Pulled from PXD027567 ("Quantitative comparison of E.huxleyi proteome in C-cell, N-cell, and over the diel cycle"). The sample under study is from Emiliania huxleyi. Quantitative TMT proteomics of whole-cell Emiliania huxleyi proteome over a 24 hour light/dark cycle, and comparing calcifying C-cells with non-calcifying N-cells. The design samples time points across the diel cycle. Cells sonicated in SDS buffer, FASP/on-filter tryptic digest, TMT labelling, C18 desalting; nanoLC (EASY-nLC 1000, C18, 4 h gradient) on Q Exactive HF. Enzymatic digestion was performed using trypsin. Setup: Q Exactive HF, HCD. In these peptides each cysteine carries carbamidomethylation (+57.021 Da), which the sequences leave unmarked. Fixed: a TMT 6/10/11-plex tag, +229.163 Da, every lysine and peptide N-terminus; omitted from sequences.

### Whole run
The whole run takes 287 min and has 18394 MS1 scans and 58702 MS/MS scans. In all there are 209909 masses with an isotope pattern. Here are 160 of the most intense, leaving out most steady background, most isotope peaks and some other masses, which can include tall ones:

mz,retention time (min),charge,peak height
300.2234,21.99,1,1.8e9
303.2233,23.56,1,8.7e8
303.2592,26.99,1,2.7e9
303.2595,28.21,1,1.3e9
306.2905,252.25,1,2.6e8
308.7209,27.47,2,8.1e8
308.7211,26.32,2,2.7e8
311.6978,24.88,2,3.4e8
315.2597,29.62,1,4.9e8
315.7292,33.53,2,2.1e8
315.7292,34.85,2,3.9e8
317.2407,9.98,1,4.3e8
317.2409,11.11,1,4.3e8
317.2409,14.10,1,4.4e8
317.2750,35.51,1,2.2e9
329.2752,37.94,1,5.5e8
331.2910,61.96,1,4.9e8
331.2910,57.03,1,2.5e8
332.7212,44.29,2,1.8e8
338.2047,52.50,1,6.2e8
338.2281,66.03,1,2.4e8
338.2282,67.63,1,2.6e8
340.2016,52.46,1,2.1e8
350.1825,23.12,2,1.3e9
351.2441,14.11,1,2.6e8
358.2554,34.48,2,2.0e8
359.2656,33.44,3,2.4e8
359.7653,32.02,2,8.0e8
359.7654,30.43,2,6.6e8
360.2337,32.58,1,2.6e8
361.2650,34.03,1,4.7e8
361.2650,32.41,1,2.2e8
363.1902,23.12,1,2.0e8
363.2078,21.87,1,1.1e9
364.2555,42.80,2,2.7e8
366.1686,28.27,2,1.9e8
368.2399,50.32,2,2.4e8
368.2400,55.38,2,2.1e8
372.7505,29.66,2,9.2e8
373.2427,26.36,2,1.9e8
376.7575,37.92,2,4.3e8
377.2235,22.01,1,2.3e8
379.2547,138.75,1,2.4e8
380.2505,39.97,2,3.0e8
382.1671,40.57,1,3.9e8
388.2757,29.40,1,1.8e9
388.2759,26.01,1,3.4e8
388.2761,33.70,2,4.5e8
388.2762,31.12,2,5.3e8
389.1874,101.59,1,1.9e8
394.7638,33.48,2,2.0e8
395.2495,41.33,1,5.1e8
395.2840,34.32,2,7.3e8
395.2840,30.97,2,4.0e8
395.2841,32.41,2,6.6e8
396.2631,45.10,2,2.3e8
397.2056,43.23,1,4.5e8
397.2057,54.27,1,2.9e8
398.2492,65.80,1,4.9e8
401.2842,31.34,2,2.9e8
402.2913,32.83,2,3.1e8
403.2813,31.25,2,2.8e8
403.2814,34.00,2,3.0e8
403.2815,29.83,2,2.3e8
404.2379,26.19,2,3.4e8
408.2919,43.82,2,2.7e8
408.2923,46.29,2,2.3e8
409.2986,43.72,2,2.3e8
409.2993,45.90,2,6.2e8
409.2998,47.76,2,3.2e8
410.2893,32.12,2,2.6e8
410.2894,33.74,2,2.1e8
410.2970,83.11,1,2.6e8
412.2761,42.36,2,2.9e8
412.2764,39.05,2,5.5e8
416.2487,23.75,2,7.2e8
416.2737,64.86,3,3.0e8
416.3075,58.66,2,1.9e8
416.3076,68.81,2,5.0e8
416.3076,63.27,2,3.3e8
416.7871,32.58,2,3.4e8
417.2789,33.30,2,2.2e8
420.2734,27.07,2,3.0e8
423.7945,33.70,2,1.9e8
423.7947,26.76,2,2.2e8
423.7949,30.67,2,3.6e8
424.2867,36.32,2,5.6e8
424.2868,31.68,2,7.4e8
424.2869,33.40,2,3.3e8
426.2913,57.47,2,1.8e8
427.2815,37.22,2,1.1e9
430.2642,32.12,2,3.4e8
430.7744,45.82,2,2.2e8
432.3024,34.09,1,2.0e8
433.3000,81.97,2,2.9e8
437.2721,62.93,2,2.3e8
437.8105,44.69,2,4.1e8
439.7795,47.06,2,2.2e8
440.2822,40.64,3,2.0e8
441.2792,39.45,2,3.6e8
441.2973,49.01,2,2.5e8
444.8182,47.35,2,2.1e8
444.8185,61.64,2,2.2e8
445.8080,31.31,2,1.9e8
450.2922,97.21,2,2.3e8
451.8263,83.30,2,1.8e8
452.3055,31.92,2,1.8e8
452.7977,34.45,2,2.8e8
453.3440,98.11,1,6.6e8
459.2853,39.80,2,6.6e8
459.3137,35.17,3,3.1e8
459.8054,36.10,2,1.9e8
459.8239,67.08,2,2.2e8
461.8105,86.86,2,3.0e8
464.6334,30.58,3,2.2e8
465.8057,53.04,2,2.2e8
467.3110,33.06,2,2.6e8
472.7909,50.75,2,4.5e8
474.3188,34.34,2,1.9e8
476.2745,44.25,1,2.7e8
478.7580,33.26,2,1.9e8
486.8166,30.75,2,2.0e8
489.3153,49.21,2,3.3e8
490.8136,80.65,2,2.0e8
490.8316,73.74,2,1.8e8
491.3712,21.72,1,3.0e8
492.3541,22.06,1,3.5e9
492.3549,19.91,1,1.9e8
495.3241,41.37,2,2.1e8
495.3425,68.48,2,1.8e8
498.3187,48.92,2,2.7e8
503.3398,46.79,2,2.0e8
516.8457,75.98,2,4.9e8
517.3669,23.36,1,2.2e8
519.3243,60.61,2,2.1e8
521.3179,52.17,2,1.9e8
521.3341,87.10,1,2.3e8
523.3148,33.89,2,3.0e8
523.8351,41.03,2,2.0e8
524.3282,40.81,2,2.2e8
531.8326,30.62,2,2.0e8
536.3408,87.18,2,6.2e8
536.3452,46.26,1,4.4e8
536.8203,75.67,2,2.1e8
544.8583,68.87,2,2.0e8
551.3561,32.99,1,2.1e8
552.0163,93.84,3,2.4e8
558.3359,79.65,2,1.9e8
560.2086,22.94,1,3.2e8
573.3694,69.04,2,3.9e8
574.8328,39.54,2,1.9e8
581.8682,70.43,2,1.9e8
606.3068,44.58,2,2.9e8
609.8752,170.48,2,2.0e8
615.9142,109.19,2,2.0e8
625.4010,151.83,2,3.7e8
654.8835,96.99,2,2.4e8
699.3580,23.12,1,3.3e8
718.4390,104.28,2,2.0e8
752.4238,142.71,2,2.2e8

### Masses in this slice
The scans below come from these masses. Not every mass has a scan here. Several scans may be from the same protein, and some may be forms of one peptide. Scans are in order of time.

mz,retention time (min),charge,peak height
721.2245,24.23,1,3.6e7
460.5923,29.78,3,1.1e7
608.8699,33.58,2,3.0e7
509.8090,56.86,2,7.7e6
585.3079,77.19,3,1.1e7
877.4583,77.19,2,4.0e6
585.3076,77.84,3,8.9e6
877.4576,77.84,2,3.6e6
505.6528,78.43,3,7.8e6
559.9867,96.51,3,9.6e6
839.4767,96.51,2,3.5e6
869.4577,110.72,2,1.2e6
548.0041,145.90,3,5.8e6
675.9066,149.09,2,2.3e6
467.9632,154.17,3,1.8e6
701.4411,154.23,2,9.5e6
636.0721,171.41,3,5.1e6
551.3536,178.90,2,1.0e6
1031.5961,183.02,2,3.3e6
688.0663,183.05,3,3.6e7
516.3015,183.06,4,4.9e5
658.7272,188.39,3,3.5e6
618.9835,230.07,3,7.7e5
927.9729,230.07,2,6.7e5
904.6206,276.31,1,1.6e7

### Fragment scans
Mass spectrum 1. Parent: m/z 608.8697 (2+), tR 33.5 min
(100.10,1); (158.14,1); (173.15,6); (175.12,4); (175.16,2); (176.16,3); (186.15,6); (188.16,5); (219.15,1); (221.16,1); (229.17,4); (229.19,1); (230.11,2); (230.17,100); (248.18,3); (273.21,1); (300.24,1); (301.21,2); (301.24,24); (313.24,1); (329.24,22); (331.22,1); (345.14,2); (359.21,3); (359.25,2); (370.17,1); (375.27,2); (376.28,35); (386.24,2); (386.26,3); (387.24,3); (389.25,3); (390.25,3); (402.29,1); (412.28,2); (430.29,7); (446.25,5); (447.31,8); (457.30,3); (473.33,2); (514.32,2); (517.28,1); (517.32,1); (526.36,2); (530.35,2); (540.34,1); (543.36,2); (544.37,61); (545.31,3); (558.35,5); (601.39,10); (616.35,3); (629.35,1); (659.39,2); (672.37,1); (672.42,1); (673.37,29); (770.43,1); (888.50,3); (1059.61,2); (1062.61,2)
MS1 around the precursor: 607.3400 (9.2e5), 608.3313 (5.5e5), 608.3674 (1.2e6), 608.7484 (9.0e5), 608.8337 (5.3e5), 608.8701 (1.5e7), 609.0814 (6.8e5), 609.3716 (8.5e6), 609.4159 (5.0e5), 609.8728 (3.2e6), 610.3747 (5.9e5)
Peptide call: VTQDPAK, 90%
Protein: Light harvesting protein (Lhcf7, R1DY94)
What each peak is:
internal TQ: 230.11
intact tag: 230.17
a1: 301.24
b1: 329.24
internal TQD: 345.14
y1-NH3: 359.25
y1: 376.28
a2: 402.29
b2-H2O: 412.28
b2: 430.29
y2: 447.31
y3-H2O: 526.36
a3: 530.35
b3-H2O: 540.34
y3: 544.37
b3: 558.35
y4: 659.39
b4: 673.37
b5: 770.43
y6: 888.50
Another precursor seems to contribute: ESVAPGAK, charge 2, m/z 608.87; its peaks: b2 446.25, b3 545.31, y4 601.39, b4 616.35, y5 672.42

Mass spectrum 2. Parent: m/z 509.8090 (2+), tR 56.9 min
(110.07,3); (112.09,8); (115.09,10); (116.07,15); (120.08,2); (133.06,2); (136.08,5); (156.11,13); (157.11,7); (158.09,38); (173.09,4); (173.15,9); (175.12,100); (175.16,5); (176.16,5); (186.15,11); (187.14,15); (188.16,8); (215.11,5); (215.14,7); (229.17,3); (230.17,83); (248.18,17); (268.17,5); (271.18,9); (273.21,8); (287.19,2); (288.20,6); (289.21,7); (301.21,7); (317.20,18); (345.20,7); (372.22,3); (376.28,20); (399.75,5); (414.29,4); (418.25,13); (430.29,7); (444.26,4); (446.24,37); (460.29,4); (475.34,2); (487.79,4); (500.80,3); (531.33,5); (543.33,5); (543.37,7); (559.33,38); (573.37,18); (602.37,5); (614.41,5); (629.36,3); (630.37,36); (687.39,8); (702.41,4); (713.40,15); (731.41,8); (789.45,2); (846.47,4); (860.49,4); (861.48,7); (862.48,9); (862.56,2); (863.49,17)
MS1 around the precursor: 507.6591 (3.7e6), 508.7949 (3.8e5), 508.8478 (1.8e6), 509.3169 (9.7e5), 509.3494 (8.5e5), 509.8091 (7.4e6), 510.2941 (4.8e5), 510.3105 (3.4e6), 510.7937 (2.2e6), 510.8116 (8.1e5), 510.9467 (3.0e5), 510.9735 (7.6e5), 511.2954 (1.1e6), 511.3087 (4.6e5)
Peptide call: SELATLR, 99%
Protein: 60S ribosomal protein L35 (EMIHUDRAFT_308697, R1DVJ5)
What each peak is:
imm R-NH3: 112.09
y1-H2O: 157.11
y1-NH3: 158.09
internal AT: 173.09
y1: 175.12
internal TL-CO: 187.14
internal TL: 215.14
intact tag: 230.17
y2-NH3: 271.18
y5^2: 287.19
y2: 288.20
a1: 289.21
b1: 317.20
y3-NH3: 372.22
a2: 418.25
b2: 446.24
y4: 460.29
p-H2O^2: 500.80
a3: 531.33
b3: 559.33
y5: 573.37
a4: 602.37
b4: 630.37
y6: 702.41
b5-H2O: 713.40
b5: 731.41

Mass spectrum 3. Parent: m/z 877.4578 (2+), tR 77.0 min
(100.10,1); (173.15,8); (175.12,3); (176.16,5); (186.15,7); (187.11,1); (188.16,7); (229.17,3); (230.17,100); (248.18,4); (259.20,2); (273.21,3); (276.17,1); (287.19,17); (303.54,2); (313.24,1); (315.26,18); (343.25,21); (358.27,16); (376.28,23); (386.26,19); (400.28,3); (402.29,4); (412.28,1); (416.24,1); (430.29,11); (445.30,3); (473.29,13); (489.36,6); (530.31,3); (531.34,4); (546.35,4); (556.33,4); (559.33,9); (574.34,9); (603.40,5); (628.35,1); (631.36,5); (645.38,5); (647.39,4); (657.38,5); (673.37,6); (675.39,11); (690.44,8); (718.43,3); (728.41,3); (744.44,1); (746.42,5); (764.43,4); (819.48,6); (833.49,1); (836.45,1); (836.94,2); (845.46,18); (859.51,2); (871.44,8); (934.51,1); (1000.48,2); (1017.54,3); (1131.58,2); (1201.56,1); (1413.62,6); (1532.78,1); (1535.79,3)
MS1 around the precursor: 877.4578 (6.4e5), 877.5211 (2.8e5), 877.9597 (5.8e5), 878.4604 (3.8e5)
Peptide call: LSENM(+15.99)DESNLK, 99%
Protein: Light harvesting protein (Lhcf7, R1DY94)
What each peak is:
intact tag: 230.17
a1: 315.26
b1: 343.25
y1-H2O: 358.27
y1: 376.28
a2: 402.29
b2-H2O: 412.28
b2: 430.29
y2: 489.36
a3: 531.34
b3: 559.33
y3: 603.40
a4: 645.38
b4: 673.37
y4: 690.44
y5: 819.48
p-CH4SO^2: 845.46
b6-CH4SO: 871.44
y6: 934.51
b7-CH4SO: 1000.48
y7-CH4SO: 1017.54
y8-CH4SO: 1131.58
b9-CH4SO: 1201.56

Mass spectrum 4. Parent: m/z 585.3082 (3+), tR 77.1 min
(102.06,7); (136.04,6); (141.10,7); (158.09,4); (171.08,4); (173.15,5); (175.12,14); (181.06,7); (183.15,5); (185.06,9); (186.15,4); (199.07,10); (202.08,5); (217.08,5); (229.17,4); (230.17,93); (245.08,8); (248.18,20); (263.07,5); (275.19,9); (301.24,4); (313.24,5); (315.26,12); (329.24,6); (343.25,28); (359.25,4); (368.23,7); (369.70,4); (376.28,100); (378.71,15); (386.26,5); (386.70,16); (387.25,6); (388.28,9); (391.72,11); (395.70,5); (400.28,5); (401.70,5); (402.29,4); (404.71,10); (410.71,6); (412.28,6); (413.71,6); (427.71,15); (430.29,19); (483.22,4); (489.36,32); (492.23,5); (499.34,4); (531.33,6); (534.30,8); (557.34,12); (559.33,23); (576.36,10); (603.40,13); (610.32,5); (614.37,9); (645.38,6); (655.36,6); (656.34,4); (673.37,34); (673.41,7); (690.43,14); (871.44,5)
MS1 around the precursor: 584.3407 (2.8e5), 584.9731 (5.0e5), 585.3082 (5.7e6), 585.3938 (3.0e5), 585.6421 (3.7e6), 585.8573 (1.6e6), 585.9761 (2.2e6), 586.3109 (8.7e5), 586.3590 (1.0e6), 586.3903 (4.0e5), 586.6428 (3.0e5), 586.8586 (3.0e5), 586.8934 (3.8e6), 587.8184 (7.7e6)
Same neutral mass as scan 3, at another charge and at about the same time. The peaks in common include that scan's b1, b2, b3, b4, y1, y2, y3 and y4.
Peptide call: LSENM(+15.99)DESNLK, 99%
Protein: Light harvesting protein (Lhcf7, R1DY94)
What each peak is:
imm E: 102.06
internal SE-H2O: 199.07
internal SN: 202.08
internal SE: 217.08
intact tag: 230.17
internal DE: 245.08
internal M(+15.99)D: 263.07
a1: 315.26
b1: 343.25
y1-NH3: 359.25
y1: 376.28
a2: 402.29
b2-H2O: 412.28
b2: 430.29
y2: 489.36
a3: 531.33
b3: 559.33
y3: 603.40
a4: 645.38
b4-H2O: 655.36
b4-NH3: 656.34
b4: 673.37
y4-NH3: 673.41
y4: 690.43
b6-CH4SO: 871.44

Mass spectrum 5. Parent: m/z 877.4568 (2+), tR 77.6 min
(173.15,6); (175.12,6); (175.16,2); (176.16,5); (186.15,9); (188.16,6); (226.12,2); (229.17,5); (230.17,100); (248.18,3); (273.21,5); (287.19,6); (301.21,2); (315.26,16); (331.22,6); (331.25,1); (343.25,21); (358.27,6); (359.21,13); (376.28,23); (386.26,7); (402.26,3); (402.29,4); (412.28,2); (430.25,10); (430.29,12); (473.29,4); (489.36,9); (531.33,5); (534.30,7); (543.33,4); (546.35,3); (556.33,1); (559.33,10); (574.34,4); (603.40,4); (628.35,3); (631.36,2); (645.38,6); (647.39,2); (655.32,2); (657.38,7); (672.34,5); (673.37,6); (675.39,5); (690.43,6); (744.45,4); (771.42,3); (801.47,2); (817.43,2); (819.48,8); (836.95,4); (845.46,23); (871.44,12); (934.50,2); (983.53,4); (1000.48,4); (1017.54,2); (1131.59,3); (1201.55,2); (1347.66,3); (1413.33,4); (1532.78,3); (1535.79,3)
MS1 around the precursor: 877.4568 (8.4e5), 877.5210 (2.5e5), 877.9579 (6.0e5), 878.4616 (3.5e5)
The same precursor as scan 3. The peaks in common include that scan's b3, b4, y1, y2, y3, y4, y5 and y6.
Peptide call: LSENM(+15.99)DESNLK, 99%
Protein: Light harvesting protein (Lhcf7, R1DY94)
What each peak is:
intact tag: 230.17
a1: 315.26
b1: 343.25
y1-H2O: 358.27
y1: 376.28
a2: 402.29
b2-H2O: 412.28
b2: 430.29
y2: 489.36
a3: 531.33
b3: 559.33
y3: 603.40
a4: 645.38
b4: 673.37
y4: 690.43
y5-H2O: 801.47
y5: 819.48
p-CH4SO^2: 845.46
b6-CH4SO: 871.44
y6: 934.50
b7-CH4SO: 1000.48
y7-CH4SO: 1017.54
y8-CH4SO: 1131.59
b9-CH4SO: 1201.55
y10-CH4SO: 1347.66

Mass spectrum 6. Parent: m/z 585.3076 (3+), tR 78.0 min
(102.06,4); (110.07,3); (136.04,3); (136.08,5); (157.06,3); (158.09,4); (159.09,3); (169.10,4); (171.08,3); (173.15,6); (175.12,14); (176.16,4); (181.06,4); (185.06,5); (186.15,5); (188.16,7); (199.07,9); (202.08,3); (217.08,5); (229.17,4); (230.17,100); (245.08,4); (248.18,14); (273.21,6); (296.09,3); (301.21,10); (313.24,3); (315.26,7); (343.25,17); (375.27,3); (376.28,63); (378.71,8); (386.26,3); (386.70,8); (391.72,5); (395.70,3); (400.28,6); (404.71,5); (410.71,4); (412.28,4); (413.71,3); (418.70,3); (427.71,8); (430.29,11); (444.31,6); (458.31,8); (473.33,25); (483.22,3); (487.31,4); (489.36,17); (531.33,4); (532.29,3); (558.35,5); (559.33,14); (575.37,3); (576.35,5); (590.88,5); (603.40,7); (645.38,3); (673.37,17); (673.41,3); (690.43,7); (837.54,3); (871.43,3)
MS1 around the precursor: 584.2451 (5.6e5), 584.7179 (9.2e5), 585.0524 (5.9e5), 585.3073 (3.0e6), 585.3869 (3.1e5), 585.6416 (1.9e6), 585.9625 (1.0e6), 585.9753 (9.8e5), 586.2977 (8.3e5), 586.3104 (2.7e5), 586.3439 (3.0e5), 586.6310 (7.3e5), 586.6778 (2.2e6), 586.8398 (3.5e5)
The same neutral mass as scan 3, in a different charge state. Shared peaks include scan 3's b1, b2, b3, b4, y1, y2, y3 and y4.
Peptide call: LSENM(+15.99)DESNLK, 99%
Protein: Light harvesting protein (Lhcf7, R1DY94)
What each peak is:
imm E: 102.06
intact tag: 230.17
a1: 315.26
b1: 343.25
y1: 376.28
b2-H2O: 412.28
b2: 430.29
y2: 489.36
a3: 531.33
b3: 559.33
y3: 603.40
a4: 645.38
b4: 673.37
y4-NH3: 673.41
y4: 690.43
b6-CH4SO: 871.43

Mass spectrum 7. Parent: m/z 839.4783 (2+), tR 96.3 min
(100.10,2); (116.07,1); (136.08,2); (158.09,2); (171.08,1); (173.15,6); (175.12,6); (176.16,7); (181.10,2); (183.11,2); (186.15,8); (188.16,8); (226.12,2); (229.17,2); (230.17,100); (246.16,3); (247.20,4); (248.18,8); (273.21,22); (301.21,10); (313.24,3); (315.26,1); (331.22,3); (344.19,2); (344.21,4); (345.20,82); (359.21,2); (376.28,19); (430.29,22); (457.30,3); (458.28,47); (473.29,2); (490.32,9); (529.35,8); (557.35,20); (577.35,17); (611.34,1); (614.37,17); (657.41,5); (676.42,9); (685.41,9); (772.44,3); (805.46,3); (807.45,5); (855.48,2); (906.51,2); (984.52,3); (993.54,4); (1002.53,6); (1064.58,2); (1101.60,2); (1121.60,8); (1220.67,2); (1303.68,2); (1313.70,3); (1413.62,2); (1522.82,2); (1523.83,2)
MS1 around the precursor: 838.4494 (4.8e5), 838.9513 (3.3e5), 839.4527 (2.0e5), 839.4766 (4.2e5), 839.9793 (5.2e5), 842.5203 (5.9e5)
Peptide call: DLVGASTEVSNK, 99%
Protein: Light harvesting protein (Lhcf7, R1DY94)
What each peak is:
intact tag: 230.17
b1: 345.20
y1: 376.28
a2: 430.29
b2: 458.28
y2-NH3: 473.29
y2: 490.32
a3: 529.35
b3: 557.35
y3: 577.35
b4: 614.37
a5: 657.41
y4: 676.42
b5: 685.41
b6: 772.44
y5: 805.46
b7-H2O: 855.48
y6: 906.51
b8-H2O: 984.52
y7: 993.54
b8: 1002.53
y8: 1064.58
b9: 1101.60
y9: 1121.60
y10: 1220.67

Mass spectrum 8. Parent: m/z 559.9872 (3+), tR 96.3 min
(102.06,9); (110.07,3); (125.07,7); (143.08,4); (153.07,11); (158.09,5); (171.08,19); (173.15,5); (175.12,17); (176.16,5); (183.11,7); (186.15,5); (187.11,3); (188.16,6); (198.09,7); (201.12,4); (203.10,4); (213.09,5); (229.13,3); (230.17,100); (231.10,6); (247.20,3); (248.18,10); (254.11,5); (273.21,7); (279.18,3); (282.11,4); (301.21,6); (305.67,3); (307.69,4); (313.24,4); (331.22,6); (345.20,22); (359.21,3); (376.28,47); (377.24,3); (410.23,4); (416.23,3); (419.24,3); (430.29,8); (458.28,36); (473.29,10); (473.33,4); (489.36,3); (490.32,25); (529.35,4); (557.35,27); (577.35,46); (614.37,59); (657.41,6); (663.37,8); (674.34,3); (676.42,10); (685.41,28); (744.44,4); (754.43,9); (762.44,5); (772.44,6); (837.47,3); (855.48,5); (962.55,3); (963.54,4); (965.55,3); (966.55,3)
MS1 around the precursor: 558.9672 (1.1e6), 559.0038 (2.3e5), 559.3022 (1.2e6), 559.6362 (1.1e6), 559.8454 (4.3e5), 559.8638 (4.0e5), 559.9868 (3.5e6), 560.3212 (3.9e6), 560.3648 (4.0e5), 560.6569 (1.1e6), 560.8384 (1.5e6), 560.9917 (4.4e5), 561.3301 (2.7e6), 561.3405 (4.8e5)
The same neutral mass as scan 7, in a different charge state and at about the same time. Recurring here: scan 7's b3, b4, b5, b6, y1, y2, y3 and y4.
Peptide call: DLVGASTEVSNK, 99%
Protein: Light harvesting protein (Lhcf7, R1DY94)
What each peak is:
imm E: 102.06
internal VS: 187.11
internal TE-CO: 203.10
internal TE-H2O: 213.09
intact tag: 230.17
internal TE: 231.10
b1: 345.20
y1: 376.28
a2: 430.29
b2: 458.28
y2-NH3: 473.29
y2: 490.32
a3: 529.35
b3: 557.35
y3: 577.35
b4: 614.37
a5: 657.41
y4: 676.42
b5: 685.41
b6-H2O: 754.43
b6: 772.44
b7-H2O: 855.48

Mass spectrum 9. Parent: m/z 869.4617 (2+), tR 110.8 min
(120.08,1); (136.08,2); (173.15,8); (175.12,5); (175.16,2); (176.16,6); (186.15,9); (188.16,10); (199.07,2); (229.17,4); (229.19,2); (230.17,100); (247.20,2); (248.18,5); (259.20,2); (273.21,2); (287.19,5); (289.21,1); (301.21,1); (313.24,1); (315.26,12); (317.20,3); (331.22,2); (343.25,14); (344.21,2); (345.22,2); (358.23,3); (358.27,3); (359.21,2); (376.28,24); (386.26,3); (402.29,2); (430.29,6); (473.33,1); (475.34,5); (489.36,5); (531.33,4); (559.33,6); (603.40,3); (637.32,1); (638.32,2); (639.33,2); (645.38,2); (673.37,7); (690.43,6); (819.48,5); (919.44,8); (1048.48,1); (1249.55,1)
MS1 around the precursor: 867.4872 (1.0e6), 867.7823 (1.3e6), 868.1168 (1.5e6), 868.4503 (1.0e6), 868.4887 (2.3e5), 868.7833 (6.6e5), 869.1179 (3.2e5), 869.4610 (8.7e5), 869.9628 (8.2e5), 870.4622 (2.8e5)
Relative to scan 5, this peptide measures about 15.99 Da lighter. The peaks in common include scan 5's b2, b3, b4, y1, y2, y3, y4 and y5.
Peptide call: LSENMDESNLK, 99%
Protein: Light harvesting protein (Lhcf7, R1DY94)
What each peak is:
intact tag: 230.17
a1: 315.26
b1: 343.25
y1-H2O: 358.27
y1: 376.28
a2: 402.29
b2: 430.29
y2: 489.36
a3: 531.33
b3: 559.33
y3: 603.40
a4: 645.38
b4: 673.37
y4: 690.43
y5: 819.48
b6: 919.44
b7: 1048.48
b9: 1249.55

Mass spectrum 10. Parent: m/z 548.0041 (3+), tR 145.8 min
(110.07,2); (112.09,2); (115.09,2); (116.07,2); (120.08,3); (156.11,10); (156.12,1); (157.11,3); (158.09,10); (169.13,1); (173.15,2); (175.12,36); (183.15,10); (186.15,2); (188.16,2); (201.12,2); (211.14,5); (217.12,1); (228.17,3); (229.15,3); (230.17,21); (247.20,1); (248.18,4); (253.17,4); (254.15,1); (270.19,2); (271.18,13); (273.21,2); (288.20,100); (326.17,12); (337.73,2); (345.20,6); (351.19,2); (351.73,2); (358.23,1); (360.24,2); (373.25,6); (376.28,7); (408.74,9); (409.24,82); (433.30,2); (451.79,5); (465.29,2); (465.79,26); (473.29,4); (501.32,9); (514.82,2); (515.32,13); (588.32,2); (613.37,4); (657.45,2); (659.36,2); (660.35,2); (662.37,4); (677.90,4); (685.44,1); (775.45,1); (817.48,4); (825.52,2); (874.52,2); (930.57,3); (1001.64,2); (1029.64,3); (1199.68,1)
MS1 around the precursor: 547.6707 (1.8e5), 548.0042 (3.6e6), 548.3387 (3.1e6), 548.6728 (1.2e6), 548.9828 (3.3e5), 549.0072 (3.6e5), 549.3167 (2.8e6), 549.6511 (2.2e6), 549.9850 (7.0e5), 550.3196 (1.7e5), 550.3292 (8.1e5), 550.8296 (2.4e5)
Peptide call: DKDLVPLDLR, 99%
Protein: 60S ribosomal protein L35 (EMIHUDRAFT_308697, R1DVJ5)
What each peak is:
imm R-NH3: 112.09
y1-H2O: 157.11
y1-NH3: 158.09
y1: 175.12
internal PL-CO: 183.15
internal PL: 211.14
intact tag: 230.17
y2-H2O: 270.19
y2-NH3: 271.18
y2: 288.20
internal PLD: 326.17
b1: 345.20
b2^2: 351.73
b3^2: 409.24
b4^2: 465.79
internal KD: 473.29
b5^2: 515.32
y5: 613.37
b8^2: 677.90
internal KDLV: 685.44
b3: 817.48
y7: 825.52
b4: 930.57
a5: 1001.64
b5: 1029.64

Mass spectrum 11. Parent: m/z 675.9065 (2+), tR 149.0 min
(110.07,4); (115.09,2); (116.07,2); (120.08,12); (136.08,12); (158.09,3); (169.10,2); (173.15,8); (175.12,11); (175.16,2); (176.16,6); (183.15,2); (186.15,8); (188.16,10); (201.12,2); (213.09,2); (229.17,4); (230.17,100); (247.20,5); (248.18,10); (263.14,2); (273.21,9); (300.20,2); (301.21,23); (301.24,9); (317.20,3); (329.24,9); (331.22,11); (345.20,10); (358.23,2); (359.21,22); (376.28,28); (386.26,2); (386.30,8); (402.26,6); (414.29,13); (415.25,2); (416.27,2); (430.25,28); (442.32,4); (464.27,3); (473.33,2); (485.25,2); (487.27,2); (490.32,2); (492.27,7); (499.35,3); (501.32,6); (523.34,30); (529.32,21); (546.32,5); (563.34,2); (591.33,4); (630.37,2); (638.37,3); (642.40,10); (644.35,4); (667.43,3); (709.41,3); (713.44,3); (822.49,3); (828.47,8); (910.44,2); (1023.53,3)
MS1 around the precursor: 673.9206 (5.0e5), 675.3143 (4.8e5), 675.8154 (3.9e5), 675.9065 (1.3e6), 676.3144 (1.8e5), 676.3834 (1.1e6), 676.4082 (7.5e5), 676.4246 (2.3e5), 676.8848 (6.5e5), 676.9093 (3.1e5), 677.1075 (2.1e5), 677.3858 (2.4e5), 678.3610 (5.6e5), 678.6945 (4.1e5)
Peptide call: EAVLADFK, 99%
Protein: RNA helicase (EMIHUDRAFT_429118, R1FDM8)
What each peak is:
imm F: 120.08
intact tag: 230.17
a1: 331.22
b1: 359.21
y1: 376.28
a2: 402.26
b2: 430.25
a3: 501.32
y2: 523.34
b3: 529.32
y3: 638.37
b4: 642.40
y4: 709.41
b5: 713.44
y5: 822.49
b6: 828.47
Another precursor seems to contribute: VLGPAAEFYR, charge 2, m/z 676.38; its peaks: y1 175.12, b2 442.32, y3 485.25, b3 499.35, b5 667.43, y8 910.44, y9 1023.53

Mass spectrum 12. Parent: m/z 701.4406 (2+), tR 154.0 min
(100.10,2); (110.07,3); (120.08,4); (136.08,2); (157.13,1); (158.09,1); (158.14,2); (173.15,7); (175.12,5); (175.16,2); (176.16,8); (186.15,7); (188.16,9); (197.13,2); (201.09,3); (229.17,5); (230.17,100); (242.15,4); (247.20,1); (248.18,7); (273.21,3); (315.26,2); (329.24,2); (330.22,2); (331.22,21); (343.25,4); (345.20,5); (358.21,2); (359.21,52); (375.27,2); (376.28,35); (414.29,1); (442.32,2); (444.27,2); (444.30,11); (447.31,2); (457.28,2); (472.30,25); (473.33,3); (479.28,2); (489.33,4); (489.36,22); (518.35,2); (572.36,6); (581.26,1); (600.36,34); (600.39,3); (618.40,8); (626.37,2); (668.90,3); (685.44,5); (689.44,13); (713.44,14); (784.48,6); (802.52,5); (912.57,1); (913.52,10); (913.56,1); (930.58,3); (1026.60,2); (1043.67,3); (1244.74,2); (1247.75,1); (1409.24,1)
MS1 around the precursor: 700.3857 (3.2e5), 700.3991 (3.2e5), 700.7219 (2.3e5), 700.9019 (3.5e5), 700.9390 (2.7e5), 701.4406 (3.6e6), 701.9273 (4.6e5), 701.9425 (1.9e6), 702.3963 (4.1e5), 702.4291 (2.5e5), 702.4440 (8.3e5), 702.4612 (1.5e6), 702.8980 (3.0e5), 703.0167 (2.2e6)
Peptide call: EIQLAELK, 99%
Protein: Light harvesting protein (Lhcf7, R1DY94)
What each peak is:
internal AE: 201.09
intact tag: 230.17
internal IQ: 242.15
a1: 331.22
b1: 359.21
y1: 376.28
a2: 444.30
y6-NH3^2: 457.28
b2: 472.30
y2: 489.36
a3: 572.36
b3: 600.36
y3-H2O: 600.39
y3: 618.40
a4: 685.44
y4: 689.44
b4: 713.44
b5: 784.48
y5: 802.52
y6-H2O: 912.57
b6: 913.52
y6-NH3: 913.56
y6: 930.58
b7: 1026.60
y7: 1043.67

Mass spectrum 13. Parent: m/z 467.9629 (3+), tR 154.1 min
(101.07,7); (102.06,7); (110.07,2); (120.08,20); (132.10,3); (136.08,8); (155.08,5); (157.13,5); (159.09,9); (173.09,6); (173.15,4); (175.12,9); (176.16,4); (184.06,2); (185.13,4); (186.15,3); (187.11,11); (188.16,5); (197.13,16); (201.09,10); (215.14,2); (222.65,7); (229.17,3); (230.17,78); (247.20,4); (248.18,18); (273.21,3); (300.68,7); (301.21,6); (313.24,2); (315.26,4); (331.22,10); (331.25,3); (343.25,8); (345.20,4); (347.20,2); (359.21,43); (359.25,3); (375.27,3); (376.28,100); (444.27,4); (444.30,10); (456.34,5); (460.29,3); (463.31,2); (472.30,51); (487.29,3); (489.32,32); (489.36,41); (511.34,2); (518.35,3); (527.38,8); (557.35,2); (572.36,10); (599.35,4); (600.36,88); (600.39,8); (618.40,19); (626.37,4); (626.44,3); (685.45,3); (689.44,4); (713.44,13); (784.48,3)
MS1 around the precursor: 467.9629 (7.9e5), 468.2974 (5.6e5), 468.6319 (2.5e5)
The same neutral mass as scan 12, in a different charge state and at about the same time. Recurring here: scan 12's b2, b3, b4, b5, y1, y2, y3 and y4.
Peptide call: EIQLAELK, 99%
Protein: Light harvesting protein (Lhcf7, R1DY94)
What each peak is:
imm Q: 101.07
imm E: 102.06
internal LA-CO: 157.13
internal AE-CO: 173.09
internal LA: 185.13
internal AE: 201.09
intact tag: 230.17
a1: 331.22
b1: 359.21
y1-NH3: 359.25
y1: 376.28
a2: 444.30
b2: 472.30
y2: 489.36
a3: 572.36
b3: 600.36
y3-H2O: 600.39
y3: 618.40
a4: 685.45
y4: 689.44
b4: 713.44
b5: 784.48

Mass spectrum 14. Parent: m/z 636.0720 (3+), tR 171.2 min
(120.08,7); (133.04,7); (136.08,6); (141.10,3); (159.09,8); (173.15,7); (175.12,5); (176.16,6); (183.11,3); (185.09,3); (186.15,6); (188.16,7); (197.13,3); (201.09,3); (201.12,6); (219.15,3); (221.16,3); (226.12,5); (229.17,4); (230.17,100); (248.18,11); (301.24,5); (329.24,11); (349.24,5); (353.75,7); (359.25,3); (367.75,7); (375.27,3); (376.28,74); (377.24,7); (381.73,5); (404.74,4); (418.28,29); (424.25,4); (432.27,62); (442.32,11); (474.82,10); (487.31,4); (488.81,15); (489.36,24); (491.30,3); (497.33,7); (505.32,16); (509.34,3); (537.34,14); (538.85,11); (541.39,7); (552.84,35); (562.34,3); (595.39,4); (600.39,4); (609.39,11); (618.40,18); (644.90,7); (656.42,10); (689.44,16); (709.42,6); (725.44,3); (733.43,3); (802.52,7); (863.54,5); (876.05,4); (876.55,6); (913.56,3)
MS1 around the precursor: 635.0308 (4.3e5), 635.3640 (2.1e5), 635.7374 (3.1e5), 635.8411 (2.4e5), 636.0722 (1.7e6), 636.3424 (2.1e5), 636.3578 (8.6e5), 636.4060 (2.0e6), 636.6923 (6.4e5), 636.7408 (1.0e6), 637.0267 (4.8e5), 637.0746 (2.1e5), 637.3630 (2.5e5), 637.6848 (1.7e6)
Relative to scan 13, the neutral mass is about 504.33 Da heavier. Shared peaks include that scan's y1, y2, y3 and y4. Shifted by that mass: that scan's b1 to 863.54 (b3 here).
Peptide call: FKEIQLAELK, 99%
Protein: Light harvesting protein (Lhcf7, R1DY94)
What each peak is:
imm F: 120.08
internal AE: 201.09
intact tag: 230.17
a1: 349.24
y1-NH3: 359.25
b2^2: 367.75
y1: 376.28
b1: 377.24
b3^2: 432.27
internal KE: 487.31
b4^2: 488.81
y2: 489.36
b5^2: 552.84
y3-H2O: 600.39
b6^2: 609.39
y3: 618.40
b7^2: 644.90
y4: 689.44
b8^2: 709.42
y5: 802.52
b3: 863.54
y6-NH3: 913.56

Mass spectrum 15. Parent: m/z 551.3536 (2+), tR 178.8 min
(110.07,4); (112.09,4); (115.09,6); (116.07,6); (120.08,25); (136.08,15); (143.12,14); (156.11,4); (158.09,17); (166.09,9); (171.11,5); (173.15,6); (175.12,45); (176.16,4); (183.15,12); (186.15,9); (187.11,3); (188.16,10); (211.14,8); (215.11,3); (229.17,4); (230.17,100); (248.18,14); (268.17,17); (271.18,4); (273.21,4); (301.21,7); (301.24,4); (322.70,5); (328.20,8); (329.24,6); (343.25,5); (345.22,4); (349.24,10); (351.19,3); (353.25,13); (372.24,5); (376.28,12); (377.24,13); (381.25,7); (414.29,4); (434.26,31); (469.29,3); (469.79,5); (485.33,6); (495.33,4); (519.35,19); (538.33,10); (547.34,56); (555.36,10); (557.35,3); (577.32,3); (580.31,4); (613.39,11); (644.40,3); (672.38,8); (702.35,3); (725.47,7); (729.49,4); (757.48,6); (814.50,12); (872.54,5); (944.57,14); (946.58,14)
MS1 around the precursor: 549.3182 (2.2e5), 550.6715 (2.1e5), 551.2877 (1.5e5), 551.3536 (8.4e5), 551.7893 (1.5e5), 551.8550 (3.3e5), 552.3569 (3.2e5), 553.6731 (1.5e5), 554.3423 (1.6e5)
Peptide call: FGLPLGIR, 99%
Protein: RNA helicase (EMIHUDRAFT_429118, R1FDM8)
What each peak is:
imm R-NH3: 112.09
imm F: 120.08
y1-NH3: 158.09
y1: 175.12
intact tag: 230.17
internal GLP: 268.17
y2-NH3: 271.18
y3-NH3: 328.20
y3: 345.22
a1: 349.24
b1: 377.24
internal GLPL: 381.25
b2: 434.26
a3: 519.35
y5-NH3: 538.33
b3: 547.34
y5: 555.36
b4: 644.40
y7: 725.47
a5: 729.49
b5: 757.48
b6: 814.50

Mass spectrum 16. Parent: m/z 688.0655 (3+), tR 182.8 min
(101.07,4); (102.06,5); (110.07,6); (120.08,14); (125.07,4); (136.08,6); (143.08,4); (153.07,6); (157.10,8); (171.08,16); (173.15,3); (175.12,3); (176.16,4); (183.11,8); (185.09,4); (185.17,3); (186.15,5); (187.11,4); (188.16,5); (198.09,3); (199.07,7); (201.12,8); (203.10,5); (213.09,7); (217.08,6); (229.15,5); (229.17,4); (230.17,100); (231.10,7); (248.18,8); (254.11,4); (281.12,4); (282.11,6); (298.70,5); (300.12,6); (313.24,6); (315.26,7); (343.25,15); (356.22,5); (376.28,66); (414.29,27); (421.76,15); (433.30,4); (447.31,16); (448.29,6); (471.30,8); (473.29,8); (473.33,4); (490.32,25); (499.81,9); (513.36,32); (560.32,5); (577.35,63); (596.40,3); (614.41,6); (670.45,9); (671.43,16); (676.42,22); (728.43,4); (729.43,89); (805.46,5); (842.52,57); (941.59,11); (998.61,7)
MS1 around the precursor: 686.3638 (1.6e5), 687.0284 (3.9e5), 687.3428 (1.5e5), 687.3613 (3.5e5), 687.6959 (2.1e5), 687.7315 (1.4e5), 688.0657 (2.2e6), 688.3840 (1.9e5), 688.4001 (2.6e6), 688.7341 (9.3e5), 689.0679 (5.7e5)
Against scan 7, the neutral mass is about 384.23 Da heavier. Recurring here: scan 7's y1, y2, y3, y4 and y5. Shifted by that mass: that scan's b1 to 729.43 (b5 here), b2 to 842.52 (b6 here), b3 to 941.59 (b7 here), b4 to 998.61 (b8 here).
Peptide call: LAVTDLVGASTEVSNK, 99%
Protein: Light harvesting protein (Lhcf7, R1DY94)
What each peak is:
imm E: 102.06
internal VG: 157.10
internal VT-H2O: 183.11
internal VS: 187.11
internal TD-H2O: 199.07
internal VT: 201.12
internal TE-CO: 203.10
internal TE-H2O: 213.09
internal TD: 217.08
intact tag: 230.17
internal TE: 231.10
a1: 315.26
b1: 343.25
y1: 376.28
b2: 414.29
y2-NH3: 473.29
y2: 490.32
b3: 513.36
y3-NH3: 560.32
y3: 577.35
b4-H2O: 596.40
b4: 614.41
y4: 676.42
b5: 729.43
y5: 805.46
b6: 842.52
b7: 941.59
b8: 998.61

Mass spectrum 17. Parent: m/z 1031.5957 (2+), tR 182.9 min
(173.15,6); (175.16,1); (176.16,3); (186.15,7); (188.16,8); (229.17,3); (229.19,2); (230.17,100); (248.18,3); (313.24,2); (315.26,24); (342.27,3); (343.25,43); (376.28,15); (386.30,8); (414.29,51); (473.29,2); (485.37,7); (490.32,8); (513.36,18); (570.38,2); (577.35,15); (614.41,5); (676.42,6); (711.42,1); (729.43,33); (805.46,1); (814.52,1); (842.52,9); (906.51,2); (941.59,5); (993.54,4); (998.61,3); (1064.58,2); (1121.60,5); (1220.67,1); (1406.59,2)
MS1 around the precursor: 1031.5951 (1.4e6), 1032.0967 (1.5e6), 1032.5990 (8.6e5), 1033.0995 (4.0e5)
The same neutral mass as scan 16, at another charge and at about the same time. Recurring here: that scan's b6, b7, b8, y1, y2, y3, y4 and y5.
Peptide call: LAVTDLVGASTEVSNK, 99%
Protein: Light harvesting protein (Lhcf7, R1DY94)
What each peak is:
intact tag: 230.17
a1: 315.26
b1: 343.25
y1: 376.28
a2: 386.30
b2: 414.29
y2-NH3: 473.29
a3: 485.37
y2: 490.32
b3: 513.36
y3: 577.35
b4: 614.41
y4: 676.42
b5-H2O: 711.42
b5: 729.43
y5: 805.46
a6: 814.52
b6: 842.52
y6: 906.51
b7: 941.59
y7: 993.54
b8: 998.61
y8: 1064.58
y9: 1121.60
y10: 1220.67

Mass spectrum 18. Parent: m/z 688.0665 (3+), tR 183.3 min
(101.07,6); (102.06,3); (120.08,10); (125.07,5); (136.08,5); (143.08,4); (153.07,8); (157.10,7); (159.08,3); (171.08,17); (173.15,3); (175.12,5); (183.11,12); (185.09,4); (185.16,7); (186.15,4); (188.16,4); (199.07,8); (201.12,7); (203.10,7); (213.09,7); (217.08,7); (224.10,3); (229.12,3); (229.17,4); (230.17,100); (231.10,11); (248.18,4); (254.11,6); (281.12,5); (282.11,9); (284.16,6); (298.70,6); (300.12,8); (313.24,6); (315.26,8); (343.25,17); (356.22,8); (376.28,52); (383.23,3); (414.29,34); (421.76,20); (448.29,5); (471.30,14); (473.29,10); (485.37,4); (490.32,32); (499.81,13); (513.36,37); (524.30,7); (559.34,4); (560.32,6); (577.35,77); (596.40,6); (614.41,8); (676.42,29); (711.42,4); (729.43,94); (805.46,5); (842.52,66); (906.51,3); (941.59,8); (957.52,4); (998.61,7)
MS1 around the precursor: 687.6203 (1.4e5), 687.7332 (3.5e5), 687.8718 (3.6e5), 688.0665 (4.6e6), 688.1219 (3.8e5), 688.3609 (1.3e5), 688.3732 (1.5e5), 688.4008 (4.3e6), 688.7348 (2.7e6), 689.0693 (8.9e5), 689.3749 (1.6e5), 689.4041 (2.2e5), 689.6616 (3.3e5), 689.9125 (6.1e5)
The same neutral mass as scan 17, at another charge and at about the same time. Recurring here: that scan's b7, b8, y1, y2, y3, y4, y5 and y6.
Peptide call: LAVTDLVGASTEVSNK, 99%
Protein: Light harvesting protein (Lhcf7, R1DY94)
What each peak is:
imm E: 102.06
internal VG: 157.10
internal AS: 159.08
internal VT-H2O: 183.11
internal TD-H2O: 199.07
internal VT: 201.12
internal TE-CO: 203.10
internal TE-H2O: 213.09
internal TD: 217.08
internal DL: 229.12
intact tag: 230.17
internal TE: 231.10
a1: 315.26
b1: 343.25
y1: 376.28
b2: 414.29
y2-NH3: 473.29
a3: 485.37
y2: 490.32
b3: 513.36
y3-H2O: 559.34
y3-NH3: 560.32
y3: 577.35
b4-H2O: 596.40
b4: 614.41
y4: 676.42
b5-H2O: 711.42
b5: 729.43
y5: 805.46
b6: 842.52
y6: 906.51
b7: 941.59
b8: 998.61

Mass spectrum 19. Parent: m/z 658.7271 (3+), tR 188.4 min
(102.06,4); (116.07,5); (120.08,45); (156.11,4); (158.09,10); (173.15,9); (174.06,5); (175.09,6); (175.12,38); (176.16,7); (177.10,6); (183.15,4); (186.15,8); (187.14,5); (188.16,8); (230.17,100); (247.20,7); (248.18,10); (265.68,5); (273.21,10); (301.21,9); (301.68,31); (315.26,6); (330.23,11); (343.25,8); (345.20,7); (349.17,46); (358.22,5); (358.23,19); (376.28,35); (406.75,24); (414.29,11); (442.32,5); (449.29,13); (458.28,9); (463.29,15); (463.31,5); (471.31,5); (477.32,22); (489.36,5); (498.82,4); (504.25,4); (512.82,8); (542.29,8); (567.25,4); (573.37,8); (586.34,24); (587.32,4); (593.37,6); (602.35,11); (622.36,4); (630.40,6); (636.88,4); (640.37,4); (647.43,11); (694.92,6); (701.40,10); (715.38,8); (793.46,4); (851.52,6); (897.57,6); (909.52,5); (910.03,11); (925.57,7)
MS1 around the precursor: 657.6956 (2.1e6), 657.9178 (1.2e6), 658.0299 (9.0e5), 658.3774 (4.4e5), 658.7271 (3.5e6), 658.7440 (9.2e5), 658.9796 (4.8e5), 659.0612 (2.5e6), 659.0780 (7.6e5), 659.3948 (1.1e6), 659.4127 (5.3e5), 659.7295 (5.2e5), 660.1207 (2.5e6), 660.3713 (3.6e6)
Peptide call: QLDELKSELATLR, 99%
Protein: 60S ribosomal protein L35 (EMIHUDRAFT_308697, R1DVJ5)
What each peak is:
imm E: 102.06
y1-NH3: 158.09
y1: 175.12
intact tag: 230.17
a1: 330.23
b1: 358.23
b2: 471.31
y5: 573.37
b3: 586.34
b6^2: 593.37
y9^2: 630.40
b7^2: 636.88
y10^2: 694.92
b8^2: 701.40
b4: 715.38
b10^2: 793.46

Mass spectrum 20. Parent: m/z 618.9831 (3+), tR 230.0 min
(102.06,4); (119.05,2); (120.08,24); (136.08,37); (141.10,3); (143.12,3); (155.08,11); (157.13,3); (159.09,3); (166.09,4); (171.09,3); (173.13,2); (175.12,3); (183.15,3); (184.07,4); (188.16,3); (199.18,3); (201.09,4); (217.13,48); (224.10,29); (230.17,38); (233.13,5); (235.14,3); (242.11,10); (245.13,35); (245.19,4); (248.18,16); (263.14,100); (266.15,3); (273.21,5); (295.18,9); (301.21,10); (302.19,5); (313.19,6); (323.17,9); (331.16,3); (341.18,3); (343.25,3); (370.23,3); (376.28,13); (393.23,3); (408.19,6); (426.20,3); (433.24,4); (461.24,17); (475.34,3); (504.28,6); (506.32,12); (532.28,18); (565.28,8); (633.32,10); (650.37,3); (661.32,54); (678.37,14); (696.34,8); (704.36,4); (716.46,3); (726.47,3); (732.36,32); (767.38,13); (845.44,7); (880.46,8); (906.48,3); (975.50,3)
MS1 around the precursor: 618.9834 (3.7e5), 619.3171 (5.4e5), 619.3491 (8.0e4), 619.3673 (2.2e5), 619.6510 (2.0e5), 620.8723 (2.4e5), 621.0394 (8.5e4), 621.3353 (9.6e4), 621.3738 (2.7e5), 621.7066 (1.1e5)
Peptide call: ACAEAIPGSVPFYPF, 99%
Protein: Light harvesting protein (Lhcf7, R1DY94)
What each peak is:
imm E: 102.06
imm F: 120.08
imm Y: 136.08
internal PG: 155.08
y1: 166.09
internal AE: 201.09
internal PGS-H2O: 224.10
intact tag: 230.17
internal PGS: 242.11
y2-H2O: 245.13
y2: 263.14
a1: 273.21
b1: 301.21
internal PGSV: 341.18
y3-H2O: 408.19
y3: 426.20
a2: 433.24
b2: 461.24
a3: 504.28
b3: 532.28
a4: 633.32
b4: 661.32
a5: 704.36
b5: 732.36
b6: 845.44

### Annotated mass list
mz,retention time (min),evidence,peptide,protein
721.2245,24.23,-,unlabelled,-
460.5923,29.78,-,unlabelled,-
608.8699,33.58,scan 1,VTQDPAK,Lhcf7
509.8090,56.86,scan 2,SELATLR,60S ribosomal protein L35 (R1DVJ5)
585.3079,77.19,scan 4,LSENM(+15.99)DESNLK,Lhcf7
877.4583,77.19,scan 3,LSENM(+15.99)DESNLK,Lhcf7
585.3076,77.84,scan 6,LSENM(+15.99)DESNLK,Lhcf7
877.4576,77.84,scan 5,LSENM(+15.99)DESNLK,Lhcf7
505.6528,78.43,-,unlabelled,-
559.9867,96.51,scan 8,DLVGASTEVSNK,Lhcf7
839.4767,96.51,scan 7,DLVGASTEVSNK,Lhcf7
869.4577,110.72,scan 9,LSENMDESNLK,Lhcf7
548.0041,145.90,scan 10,DKDLVPLDLR,60S ribosomal protein L35 (R1DVJ5)
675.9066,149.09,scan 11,EAVLADFK,RNA helicase (R1FDM8)
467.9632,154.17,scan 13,EIQLAELK,Lhcf7
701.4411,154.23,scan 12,EIQLAELK,Lhcf7
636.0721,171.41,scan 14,FKEIQLAELK,Lhcf7
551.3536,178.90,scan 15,FGLPLGIR,RNA helicase (R1FDM8)
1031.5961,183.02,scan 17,LAVTDLVGASTEVSNK,Lhcf7
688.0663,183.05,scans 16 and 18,LAVTDLVGASTEVSNK,Lhcf7
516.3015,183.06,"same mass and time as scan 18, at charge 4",LAVTDLVGASTEVSNK,Lhcf7
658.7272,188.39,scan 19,QLDELKSELATLR,60S ribosomal protein L35 (R1DVJ5)
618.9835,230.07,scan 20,ACAEAIPGSVPFYPF,Lhcf7
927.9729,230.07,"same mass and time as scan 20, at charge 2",ACAEAIPGSVPFYPF,Lhcf7
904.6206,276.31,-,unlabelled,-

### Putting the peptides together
- Scans 1, 3, 4, 5, 6, 7, 8, 9, 12, 13, 14, 16, 17, 18 and 20: 7 peptides of Light harvesting protein (Lhcf7, R1DY94). These scans cover residues 30-45, 52-62, 155-171 and 184-198 of its 198 residues.
- Scans 2, 10 and 19: 3 peptides of 60S ribosomal protein L35 (EMIHUDRAFT_308697, R1DVJ5). These scans cover residues 10-22 and 50-59 of its 98 residues.
- Scans 11 and 15: 2 peptides of RNA helicase (EMIHUDRAFT_429118, R1FDM8). These scans cover residues 224-231 and 414-421 of its 649 residues.